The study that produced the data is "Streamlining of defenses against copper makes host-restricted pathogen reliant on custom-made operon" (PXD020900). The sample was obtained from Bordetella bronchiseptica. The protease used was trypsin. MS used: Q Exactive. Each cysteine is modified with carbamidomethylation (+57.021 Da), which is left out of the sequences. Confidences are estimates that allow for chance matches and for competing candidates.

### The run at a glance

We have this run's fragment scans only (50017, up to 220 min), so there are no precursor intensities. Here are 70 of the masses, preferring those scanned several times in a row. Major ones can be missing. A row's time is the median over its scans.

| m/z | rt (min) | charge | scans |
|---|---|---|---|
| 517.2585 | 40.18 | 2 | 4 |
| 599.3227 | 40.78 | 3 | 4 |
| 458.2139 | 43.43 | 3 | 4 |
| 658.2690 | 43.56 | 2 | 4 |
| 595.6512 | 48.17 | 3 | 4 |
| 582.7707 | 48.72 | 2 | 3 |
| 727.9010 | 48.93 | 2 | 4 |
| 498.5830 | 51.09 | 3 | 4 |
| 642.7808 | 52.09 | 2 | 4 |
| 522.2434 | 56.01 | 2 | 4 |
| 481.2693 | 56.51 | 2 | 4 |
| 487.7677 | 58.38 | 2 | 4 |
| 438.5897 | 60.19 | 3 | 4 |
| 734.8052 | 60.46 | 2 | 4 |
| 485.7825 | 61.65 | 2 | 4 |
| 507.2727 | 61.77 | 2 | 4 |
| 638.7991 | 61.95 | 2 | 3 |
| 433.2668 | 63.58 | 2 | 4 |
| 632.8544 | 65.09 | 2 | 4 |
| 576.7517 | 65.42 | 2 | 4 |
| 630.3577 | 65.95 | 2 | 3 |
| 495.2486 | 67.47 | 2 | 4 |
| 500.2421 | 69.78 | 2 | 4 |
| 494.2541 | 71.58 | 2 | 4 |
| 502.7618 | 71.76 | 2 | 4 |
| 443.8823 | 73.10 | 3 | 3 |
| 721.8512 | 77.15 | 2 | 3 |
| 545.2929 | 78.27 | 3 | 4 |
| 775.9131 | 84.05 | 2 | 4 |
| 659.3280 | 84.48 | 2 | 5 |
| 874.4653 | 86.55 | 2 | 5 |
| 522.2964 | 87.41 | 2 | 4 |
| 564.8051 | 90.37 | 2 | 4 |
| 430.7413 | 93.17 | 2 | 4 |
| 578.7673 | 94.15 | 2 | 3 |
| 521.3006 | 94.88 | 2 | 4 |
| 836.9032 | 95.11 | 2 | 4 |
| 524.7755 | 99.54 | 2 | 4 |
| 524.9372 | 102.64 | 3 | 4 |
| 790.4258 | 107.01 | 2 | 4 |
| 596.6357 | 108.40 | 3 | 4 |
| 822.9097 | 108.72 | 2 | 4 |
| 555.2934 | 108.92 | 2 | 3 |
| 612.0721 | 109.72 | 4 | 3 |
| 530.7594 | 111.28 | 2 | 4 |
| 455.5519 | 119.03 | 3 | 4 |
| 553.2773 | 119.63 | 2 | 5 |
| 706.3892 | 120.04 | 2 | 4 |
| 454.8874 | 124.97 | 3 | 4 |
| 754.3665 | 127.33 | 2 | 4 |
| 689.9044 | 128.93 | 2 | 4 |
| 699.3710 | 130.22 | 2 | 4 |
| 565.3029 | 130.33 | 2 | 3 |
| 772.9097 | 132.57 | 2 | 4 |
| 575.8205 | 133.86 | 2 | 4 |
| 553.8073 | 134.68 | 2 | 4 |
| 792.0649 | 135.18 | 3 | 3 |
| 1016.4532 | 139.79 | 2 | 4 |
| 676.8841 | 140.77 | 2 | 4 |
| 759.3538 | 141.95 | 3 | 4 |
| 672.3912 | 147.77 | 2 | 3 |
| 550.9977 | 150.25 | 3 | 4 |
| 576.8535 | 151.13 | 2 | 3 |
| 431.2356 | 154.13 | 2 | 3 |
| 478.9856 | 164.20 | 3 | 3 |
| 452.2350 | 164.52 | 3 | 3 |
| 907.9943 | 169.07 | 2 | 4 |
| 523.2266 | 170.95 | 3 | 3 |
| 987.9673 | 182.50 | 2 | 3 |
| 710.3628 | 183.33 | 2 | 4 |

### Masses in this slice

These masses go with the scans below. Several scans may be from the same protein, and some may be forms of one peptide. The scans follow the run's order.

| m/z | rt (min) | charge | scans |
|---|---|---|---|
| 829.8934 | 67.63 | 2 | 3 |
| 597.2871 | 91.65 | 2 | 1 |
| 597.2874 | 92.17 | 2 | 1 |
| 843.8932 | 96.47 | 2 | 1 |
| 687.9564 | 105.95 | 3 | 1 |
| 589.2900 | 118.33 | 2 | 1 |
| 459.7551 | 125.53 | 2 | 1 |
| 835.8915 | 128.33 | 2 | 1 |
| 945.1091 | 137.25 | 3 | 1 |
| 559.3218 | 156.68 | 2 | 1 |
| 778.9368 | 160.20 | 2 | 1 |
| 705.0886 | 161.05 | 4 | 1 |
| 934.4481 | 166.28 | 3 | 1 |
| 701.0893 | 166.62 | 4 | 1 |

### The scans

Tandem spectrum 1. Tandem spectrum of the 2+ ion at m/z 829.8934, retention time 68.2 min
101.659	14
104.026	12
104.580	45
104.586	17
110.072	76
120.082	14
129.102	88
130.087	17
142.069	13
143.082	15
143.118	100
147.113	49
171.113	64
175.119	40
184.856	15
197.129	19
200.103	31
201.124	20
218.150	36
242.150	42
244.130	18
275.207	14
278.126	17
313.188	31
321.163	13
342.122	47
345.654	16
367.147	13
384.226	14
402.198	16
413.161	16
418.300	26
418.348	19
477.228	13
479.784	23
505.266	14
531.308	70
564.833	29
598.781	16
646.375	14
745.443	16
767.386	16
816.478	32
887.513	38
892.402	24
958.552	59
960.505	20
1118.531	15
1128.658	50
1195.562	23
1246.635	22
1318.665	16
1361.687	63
Annotated peaks: 110.072 -> immonium H; 129.102 -> y1-H2O+; 130.087 -> y1-NH3+; 147.113 -> y1+; 200.103 -> int AGA; 201.124 -> y2-NH3+; 218.150 -> y2+; 242.150 -> int GAL; 278.126 -> b3-CH4SO+; 313.188 -> int AGAL; 342.122 -> b3+; 413.161 -> b4+; 505.266 -> y5+; 767.386 -> b8+; 892.402 -> y10+; 1246.635 -> y14+
Possible peptides:
  M(ox)GHAGALISGGADTADAK (high, 90%)
Source protein: Succinate--CoA ligase [ADP-forming] subunit alpha (sucD, A0ABR4RC28)

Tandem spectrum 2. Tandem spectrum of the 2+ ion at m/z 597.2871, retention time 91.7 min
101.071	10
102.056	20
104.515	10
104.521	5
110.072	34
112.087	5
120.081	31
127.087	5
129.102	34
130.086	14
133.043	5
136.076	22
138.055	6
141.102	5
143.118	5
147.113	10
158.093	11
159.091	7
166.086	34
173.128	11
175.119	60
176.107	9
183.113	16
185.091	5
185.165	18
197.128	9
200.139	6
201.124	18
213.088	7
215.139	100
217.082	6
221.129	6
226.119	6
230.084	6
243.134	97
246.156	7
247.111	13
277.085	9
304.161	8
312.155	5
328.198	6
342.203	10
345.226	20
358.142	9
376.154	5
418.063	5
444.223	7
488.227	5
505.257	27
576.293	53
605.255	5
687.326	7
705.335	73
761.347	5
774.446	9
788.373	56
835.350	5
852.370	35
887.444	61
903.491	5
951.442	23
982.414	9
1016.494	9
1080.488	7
Annotated peaks: 102.056 -> immonium E; 112.087 -> immonium R-NH3; 133.043 -> immonium C(cam); 158.093 -> y1-NH3+; 175.119 -> y1+; 215.139 -> a2+; 243.134 -> b2+; 247.111 -> int VM(ox); 277.085 -> int M(ox)E; 328.198 -> y3-NH3+; 342.203 -> b3+; 345.226 -> y3+; 358.142 -> int EVM(ox)-H2O; 376.154 -> int EVM(ox); 488.227 -> y4-NH3+; 505.257 -> y4+; 576.293 -> y5+; 687.326 -> y6-H2O+; 705.335 -> y6+; 788.373 -> y7-CH4SO+; 835.350 -> y7-NH3+; 852.370 -> y7+; 887.444 -> y8-CH4SO+; 951.442 -> y8+; 1080.488 -> y9+
Possible peptides:
  LEVM(ox)EACGIR (very high, 99%)
Source protein: Succinate--CoA ligase [ADP-forming] subunit alpha (sucD, A0ABR4RC28)

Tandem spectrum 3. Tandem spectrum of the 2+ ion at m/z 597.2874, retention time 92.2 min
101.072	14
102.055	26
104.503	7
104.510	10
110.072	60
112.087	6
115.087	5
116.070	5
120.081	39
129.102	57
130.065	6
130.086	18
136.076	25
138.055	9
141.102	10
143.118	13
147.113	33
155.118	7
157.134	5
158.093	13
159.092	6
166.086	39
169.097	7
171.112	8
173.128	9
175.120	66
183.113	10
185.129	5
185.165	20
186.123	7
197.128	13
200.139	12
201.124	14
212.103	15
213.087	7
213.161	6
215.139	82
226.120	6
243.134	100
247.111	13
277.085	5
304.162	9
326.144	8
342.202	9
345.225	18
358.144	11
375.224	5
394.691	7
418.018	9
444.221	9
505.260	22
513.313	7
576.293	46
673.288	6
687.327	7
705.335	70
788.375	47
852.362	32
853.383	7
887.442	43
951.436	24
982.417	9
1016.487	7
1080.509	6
The same precursor as scan 2. Shared peaks include scan 2's b3+, y1+, y3+, y4+, y5+, y6+, y7+ and y8+.
Annotated peaks: 102.055 -> immonium E; 112.087 -> immonium R-NH3; 158.093 -> y1-NH3+; 175.120 -> y1+; 215.139 -> a2+; 243.134 -> b2+; 342.202 -> b3+; 345.225 -> y3+; 505.260 -> y4+; 576.293 -> y5+; 687.327 -> y6-H2O+; 705.335 -> y6+; 788.375 -> y7-CH4SO+; 852.362 -> y7+; 887.442 -> y8-CH4SO+; 951.436 -> y8+; 1016.487 -> y9-CH4SO+
Possible peptides:
  LEVM(ox)EACGIR (very high, 99%)
Source protein: Succinate--CoA ligase [ADP-forming] subunit alpha (sucD, A0ABR4RC28)

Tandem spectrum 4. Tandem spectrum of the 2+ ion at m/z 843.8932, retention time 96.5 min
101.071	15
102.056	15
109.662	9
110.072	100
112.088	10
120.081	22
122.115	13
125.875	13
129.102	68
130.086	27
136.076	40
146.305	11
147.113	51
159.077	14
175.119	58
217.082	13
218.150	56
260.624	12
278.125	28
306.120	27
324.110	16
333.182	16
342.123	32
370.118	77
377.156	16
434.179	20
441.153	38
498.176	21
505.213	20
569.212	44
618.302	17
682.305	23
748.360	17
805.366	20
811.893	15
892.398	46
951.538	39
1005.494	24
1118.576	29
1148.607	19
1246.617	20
Relative to scan 1, the neutral mass is about 28.00 Da heavier. Shared peaks include scan 1's y1+, y2+, y10+ and y14+. Shifted by that mass: that scan's b3+ to 370.118, b4+ to 441.153.
Annotated peaks: 110.072 -> immonium H; 129.102 -> y1-H2O+; 130.086 -> y1-NH3+; 147.113 -> y1+; 217.082 -> int DT; 218.150 -> y2+; 306.120 -> b3-CH4SO+; 333.182 -> y3+; 342.123 -> a3+; 370.118 -> b3+; 377.156 -> b4-CH4SO+; 434.179 -> b5-CH4SO+; 441.153 -> b4+; 498.176 -> b5+; 505.213 -> b6-CH4SO+; 569.212 -> b6+; 618.302 -> b7-CH4SO+; 682.305 -> b7+; 748.360 -> y8+; 805.366 -> y9+; 811.893 -> parent-CH4SO++; 892.398 -> y10+; 1005.494 -> y11+; 1118.576 -> y12+; 1246.617 -> y14+
Possible peptides:
  (fo)-M(ox)GHAGALISGGADTADAK (high, 85%)
Source protein: Succinate--CoA ligase [ADP-forming] subunit alpha (sucD, A0ABR4RC28)

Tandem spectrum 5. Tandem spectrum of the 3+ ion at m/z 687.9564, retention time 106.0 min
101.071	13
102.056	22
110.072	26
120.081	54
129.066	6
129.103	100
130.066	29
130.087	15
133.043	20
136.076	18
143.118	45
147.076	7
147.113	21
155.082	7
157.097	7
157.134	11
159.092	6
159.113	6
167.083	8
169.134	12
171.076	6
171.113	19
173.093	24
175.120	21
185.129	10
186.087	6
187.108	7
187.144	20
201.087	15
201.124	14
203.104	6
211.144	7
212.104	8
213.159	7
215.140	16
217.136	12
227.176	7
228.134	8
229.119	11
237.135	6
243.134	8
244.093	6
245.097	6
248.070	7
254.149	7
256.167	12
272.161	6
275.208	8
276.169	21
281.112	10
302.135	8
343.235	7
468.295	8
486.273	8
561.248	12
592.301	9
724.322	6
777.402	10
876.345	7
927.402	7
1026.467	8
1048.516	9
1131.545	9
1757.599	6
Annotated peaks: none made
Possible peptides: not identified

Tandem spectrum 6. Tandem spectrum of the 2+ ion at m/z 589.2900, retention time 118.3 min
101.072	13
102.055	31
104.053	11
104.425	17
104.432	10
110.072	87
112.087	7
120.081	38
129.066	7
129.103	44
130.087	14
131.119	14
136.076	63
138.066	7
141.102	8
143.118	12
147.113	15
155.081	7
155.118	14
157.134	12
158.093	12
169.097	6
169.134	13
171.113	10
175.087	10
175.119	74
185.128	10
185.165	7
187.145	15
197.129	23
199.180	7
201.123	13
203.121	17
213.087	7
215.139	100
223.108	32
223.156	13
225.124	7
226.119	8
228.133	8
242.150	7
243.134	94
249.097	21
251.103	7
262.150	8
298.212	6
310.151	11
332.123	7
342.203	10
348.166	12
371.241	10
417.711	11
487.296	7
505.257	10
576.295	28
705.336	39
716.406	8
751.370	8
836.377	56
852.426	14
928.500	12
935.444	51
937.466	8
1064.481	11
Relative to scan 2, this peptide measures about 15.99 Da lighter. The peaks in common include that scan's b2+, b3+, y1+, y4+, y5+ and y6+. Moved by the same mass: that scan's y7+ to 836.377, y8+ to 935.444, y9+ to 1064.481.
Annotated peaks: 102.055 -> immonium E; 104.053 -> immonium M; 112.087 -> immonium R-NH3; 158.093 -> y1-NH3+; 175.119 -> y1+; 215.139 -> a2+; 225.124 -> b2-H2O+; 243.134 -> b2+; 342.203 -> b3+; 505.257 -> y4+; 576.295 -> y5+; 705.336 -> y6+; 836.377 -> y7+; 935.444 -> y8+; 1064.481 -> y9+
Possible peptides:
  LEVMEACGIR (very high, 99%)
Source protein: Succinate--CoA ligase [ADP-forming] subunit alpha (sucD, A0ABR4RC28)

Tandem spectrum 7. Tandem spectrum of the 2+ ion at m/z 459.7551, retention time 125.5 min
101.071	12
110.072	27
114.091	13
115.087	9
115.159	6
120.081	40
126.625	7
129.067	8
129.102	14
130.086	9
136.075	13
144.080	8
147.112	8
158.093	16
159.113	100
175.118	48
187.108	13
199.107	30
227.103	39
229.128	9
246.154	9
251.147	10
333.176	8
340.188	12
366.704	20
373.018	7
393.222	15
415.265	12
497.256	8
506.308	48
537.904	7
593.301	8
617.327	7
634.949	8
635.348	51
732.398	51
Annotated peaks: 120.081 -> immonium F; 158.093 -> y1-NH3+; 159.113 -> a2+; 175.118 -> y1+; 187.108 -> b2+; 199.107 -> int PE-CO; 227.103 -> int PE; 229.128 -> y2-NH3+; 246.154 -> y2+; 340.188 -> int PEL; 366.704 -> y6++; 393.222 -> y3+; 506.308 -> y4+; 635.348 -> y5+; 732.398 -> y6+
Possible peptides:
  SVPELFAR (very high, 99%)
Source protein: Phosphatidylserine decarboxylase proenzyme (psd, Q7WIF7)

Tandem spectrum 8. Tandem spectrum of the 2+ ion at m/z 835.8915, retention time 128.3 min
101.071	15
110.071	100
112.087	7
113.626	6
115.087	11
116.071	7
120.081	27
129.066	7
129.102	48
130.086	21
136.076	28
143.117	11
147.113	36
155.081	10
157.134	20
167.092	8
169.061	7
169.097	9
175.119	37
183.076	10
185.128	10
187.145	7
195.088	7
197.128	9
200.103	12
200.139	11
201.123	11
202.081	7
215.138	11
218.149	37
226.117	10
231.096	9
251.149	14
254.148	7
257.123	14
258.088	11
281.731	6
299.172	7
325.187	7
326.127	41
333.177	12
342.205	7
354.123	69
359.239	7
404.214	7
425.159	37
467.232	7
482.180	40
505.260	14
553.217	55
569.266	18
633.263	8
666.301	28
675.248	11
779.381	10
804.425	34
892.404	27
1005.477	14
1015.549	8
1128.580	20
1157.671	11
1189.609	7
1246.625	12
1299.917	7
Relative to scan 4, this peptide measures about 16.00 Da lighter. The peaks in common include scan 4's y1+, y2+, y3+, y10+, y11+ and y14+. Shifted by that mass: scan 4's b3+ to 354.123, b4+ to 425.159, b5+ to 482.180, b6+ to 553.217, b7+ to 666.301.
Annotated peaks: 101.071 -> int AG-CO; 110.071 -> immonium H; 129.066 -> int AG; 129.102 -> y1-H2O+; 130.086 -> y1-NH3+; 147.113 -> y1+; 157.134 -> int AL-CO; 167.092 -> int GH-CO; 185.128 -> int AL; 195.088 -> int GH; 200.103 -> int AGA; 200.139 -> y2-H2O+; 201.123 -> y2-NH3+; 202.081 -> int SGG; 218.149 -> y2+; 326.127 -> a3+; 333.177 -> y3+; 354.123 -> b3+; 404.214 -> y4+; 425.159 -> b4+; 482.180 -> b5+; 505.260 -> y5+; 553.217 -> b6+; 666.301 -> b7+; 779.381 -> b8+; 892.404 -> y10+; 1005.477 -> y11+; 1189.609 -> y13+; 1246.625 -> y14+
Possible peptides:
  (fo)-MGHAGALISGGADTADAK (high, 90%)
Source protein: Succinate--CoA ligase [ADP-forming] subunit alpha (sucD, A0ABR4RC28)

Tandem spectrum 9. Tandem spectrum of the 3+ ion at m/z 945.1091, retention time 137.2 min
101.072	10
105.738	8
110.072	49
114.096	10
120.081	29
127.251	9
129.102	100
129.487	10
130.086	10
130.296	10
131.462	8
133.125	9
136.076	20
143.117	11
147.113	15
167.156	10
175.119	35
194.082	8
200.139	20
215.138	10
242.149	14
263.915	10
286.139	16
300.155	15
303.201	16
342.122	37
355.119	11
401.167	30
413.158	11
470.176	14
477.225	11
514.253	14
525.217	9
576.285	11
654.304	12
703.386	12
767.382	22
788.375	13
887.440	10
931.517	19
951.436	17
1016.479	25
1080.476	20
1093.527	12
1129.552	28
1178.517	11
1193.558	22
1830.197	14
Relative to scan 1, the neutral mass is about 1174.53 Da heavier. The peaks in common include that scan's b3+, b4+ and b8+.
Annotated peaks: 110.072 -> immonium H; 175.119 -> y1+; 242.149 -> int GAL; 342.122 -> b3+; 413.158 -> b4+; 470.176 -> b5+; 576.285 -> y5+; 654.304 -> b7+; 703.386 -> b8-CH4SO+; 767.382 -> b8+; 887.440 -> y8-CH4SO+; 951.436 -> y8+; 1016.479 -> y9-CH4SO+; 1080.476 -> y9+; 1193.558 -> y10+
Possible peptides:
  M(ox)GHAGALISGGADTADAKLEVM(ox)EACGIR (high, 90%)
Source protein: Succinate--CoA ligase [ADP-forming] subunit alpha (sucD, A0ABR4RC28)

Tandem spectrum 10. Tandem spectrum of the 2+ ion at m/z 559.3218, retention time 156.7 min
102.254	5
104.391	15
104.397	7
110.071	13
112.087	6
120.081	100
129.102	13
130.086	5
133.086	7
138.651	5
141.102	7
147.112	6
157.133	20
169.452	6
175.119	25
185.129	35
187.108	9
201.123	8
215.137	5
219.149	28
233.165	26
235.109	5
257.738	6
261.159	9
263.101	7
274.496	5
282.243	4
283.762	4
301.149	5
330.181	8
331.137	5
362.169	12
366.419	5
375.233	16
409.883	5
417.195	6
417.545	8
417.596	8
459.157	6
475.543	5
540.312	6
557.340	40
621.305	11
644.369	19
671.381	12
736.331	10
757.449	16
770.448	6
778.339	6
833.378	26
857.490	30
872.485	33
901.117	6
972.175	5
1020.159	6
Annotated peaks: 112.087 -> immonium R-NH3; 120.081 -> immonium F; 175.119 -> y1+; 187.108 -> int SV; 215.137 -> int LT; 233.165 -> a2+; 261.159 -> b2+; 301.149 -> int SVN; 330.181 -> b3-H2O+; 540.312 -> y5-NH3+; 557.340 -> y5+; 671.381 -> y6+; 770.448 -> y7+; 857.490 -> y8+; 872.485 -> b8+
Possible peptides:
  LFSVNPLTAR (very high, 99%)
Source protein: Phosphatidylserine decarboxylase proenzyme (psd, Q7WIF7)
Probable second peptide in the scan: LAVPDMDSLR (2+, m/z 558.79): 185.129 -> b2+; 375.233 -> y3+; 621.305 -> y5+; 736.331 -> y6+; 833.378 -> y7+

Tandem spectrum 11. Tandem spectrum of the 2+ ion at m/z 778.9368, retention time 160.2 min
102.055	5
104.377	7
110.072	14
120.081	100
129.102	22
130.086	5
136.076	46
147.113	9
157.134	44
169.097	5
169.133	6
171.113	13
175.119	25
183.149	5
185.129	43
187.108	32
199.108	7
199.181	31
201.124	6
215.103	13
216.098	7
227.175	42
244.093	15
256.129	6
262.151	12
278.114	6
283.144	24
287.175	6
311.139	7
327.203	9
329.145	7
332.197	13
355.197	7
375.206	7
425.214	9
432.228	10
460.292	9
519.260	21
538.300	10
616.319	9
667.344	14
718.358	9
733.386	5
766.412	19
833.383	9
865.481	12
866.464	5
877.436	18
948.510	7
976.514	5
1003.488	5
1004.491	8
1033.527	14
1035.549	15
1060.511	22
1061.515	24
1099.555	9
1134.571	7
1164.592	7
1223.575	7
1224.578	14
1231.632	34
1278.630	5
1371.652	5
Annotated peaks: 175.119 -> y1+; 199.181 -> a2+; 227.175 -> b2+; 256.129 -> int PTG; 355.197 -> int VPTG; 460.292 -> y4+; 616.319 -> y13++; 733.386 -> y7+; 877.436 -> y9+; 976.514 -> y10+; 1033.527 -> y11+; 1134.571 -> y12+; 1231.632 -> y13+
Possible peptides:
  IIVPTGVGSGTDLTAR (very high, 99%)
Source protein: Tripartite tricarboxylate transporter family receptor (L490_0335, A0ABR4R817)
Probable second peptide in the scan: DVNESM(ox)VVELYSR (2+, m/z 778.87): 215.103 -> b2+; 262.151 -> y2+; 329.145 -> b3+; 425.214 -> y3+; 538.300 -> y4+; 667.344 -> y5+; 766.412 -> y6+; 865.481 -> y7+; 1099.555 -> y9+

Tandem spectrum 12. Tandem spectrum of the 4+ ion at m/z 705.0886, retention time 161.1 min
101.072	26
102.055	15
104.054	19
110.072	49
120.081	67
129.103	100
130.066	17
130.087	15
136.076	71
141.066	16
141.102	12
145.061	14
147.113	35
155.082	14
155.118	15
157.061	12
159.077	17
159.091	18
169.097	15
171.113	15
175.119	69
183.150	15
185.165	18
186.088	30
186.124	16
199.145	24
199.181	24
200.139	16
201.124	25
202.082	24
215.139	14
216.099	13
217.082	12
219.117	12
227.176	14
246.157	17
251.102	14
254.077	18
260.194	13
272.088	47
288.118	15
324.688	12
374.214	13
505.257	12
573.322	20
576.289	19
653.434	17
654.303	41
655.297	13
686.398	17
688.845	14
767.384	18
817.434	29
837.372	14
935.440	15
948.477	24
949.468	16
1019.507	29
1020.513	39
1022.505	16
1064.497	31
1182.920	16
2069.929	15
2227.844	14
Compared with scan 9, this peptide measures about 15.98 Da lighter. Shared peaks include scan 9's b7+, b8+, y1+ and y5+. Moved by the same mass: scan 9's y8+ to 935.440, y9+ to 1064.497.
Annotated peaks: 102.055 -> immonium E; 104.054 -> immonium M; 110.072 -> immonium H; 141.066 -> b2-CH4SO+; 175.119 -> y1+; 505.257 -> y4+; 576.289 -> y5+; 654.303 -> b7+; 688.845 -> y12++; 767.384 -> b8+; 935.440 -> y8+; 1064.497 -> y9+
Possible peptides:
  M(ox)GHAGALISGGADTADAKLEVMEACGIR (high, 90%)
Source protein: Succinate--CoA ligase [ADP-forming] subunit alpha (sucD, A0ABR4RC28)

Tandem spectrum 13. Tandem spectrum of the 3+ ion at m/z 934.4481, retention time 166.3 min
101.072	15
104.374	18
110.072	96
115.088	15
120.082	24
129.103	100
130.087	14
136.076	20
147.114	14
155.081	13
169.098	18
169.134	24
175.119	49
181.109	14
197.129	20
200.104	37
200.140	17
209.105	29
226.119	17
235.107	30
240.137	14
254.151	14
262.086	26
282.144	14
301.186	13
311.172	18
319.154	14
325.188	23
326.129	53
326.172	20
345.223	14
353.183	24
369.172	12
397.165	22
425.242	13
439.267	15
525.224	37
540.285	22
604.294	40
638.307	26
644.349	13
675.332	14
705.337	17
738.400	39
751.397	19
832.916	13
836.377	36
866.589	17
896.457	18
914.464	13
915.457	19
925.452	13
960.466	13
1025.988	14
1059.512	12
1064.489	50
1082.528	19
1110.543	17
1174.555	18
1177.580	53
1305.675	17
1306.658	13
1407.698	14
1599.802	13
Compared with scan 12, the neutral mass is about 16.00 Da lighter. Recurring here: scan 12's y1+ and y9+. Shifted by that mass: that scan's b7+ to 638.307, b8+ to 751.397.
Annotated peaks: 110.072 -> immonium H; 175.119 -> y1+; 200.104 -> int AGA; 326.129 -> b3+; 345.223 -> y3+; 369.172 -> a4+; 397.165 -> b4+; 525.224 -> b6+; 638.307 -> b7+; 705.337 -> y6+; 751.397 -> b8+; 836.377 -> y7+; 925.452 -> y17++; 1025.988 -> y20++; 1064.489 -> y9+; 1082.528 -> y21++; 1177.580 -> y10+; 1305.675 -> y11+
Possible peptides:
  MGHAGALISGGADTADAKLEVMEACGIR (high, 90%)
Source protein: Succinate--CoA ligase [ADP-forming] subunit alpha (sucD, A0ABR4RC28)

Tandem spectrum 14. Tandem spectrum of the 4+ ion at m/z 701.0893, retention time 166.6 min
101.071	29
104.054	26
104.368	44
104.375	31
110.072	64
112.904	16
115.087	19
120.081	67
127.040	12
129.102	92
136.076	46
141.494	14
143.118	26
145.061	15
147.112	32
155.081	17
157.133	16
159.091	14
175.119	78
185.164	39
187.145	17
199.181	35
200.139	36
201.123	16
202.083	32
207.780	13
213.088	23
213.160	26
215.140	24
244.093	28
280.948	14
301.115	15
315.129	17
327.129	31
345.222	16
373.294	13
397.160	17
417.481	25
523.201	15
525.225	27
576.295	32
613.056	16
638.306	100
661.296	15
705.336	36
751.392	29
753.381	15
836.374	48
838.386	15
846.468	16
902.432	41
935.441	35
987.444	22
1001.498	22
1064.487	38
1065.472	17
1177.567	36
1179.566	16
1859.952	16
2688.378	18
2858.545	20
Same neutral mass as scan 13, at another charge and at about the same time. Recurring here: scan 13's b7+, b8+, y1+, y3+, y6+, y7+, y9+ and y10+.
Annotated peaks: 104.054 -> immonium M; 110.072 -> immonium H; 175.119 -> y1+; 202.083 -> int SGG; 244.093 -> int GAD; 301.115 -> int GGAD; 345.222 -> y3+; 397.160 -> b4+; 525.225 -> b6+; 576.295 -> y5+; 638.306 -> b7+; 705.336 -> y6+; 751.392 -> b8+; 836.374 -> y7+; 935.441 -> y8+; 1064.487 -> y9+; 1177.567 -> y10+
Possible peptides:
  MGHAGALISGGADTADAKLEVMEACGIR (high, 90%)
Source protein: Succinate--CoA ligase [ADP-forming] subunit alpha (sucD, A0ABR4RC28)

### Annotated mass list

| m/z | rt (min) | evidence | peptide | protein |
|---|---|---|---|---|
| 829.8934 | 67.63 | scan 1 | M(ox)GHAGALISGGADTADAK | sucD |
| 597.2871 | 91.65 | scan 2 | LEVM(ox)EACGIR | sucD |
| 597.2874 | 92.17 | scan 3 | LEVM(ox)EACGIR | sucD |
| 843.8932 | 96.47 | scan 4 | (fo)-M(ox)GHAGALISGGADTADAK | sucD |
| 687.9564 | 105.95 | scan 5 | no label | - |
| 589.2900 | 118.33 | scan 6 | LEVMEACGIR | sucD |
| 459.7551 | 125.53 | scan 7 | SVPELFAR | psd |
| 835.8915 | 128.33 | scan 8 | (fo)-MGHAGALISGGADTADAK | sucD |
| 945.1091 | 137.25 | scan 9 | M(ox)GHAGALISGGADTADAKLEVM(ox)EACGIR | sucD |
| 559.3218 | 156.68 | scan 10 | LFSVNPLTAR | psd |
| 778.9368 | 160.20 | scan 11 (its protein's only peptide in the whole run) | IIVPTGVGSGTDLTAR | Tripartite tricarboxylate transporter family receptor (A0ABR4R817) (rests on one peptide) |
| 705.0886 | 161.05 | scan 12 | M(ox)GHAGALISGGADTADAKLEVMEACGIR | sucD |
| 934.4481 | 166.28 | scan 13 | MGHAGALISGGADTADAKLEVMEACGIR | sucD |
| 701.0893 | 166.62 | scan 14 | MGHAGALISGGADTADAKLEVMEACGIR | sucD |

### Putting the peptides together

- Scans 1, 2, 3, 4, 6, 8, 9, 12, 13 and 14: 3 peptides of Succinate--CoA ligase [ADP-forming] subunit alpha (sucD, A0ABR4RC28). These scans cover residues 250-277 of its 293 residues.
- Scans 7 and 10: 2 peptides of Phosphatidylserine decarboxylase proenzyme (psd, Q7WIF7). These scans cover residues 166-183 of its 297 residues.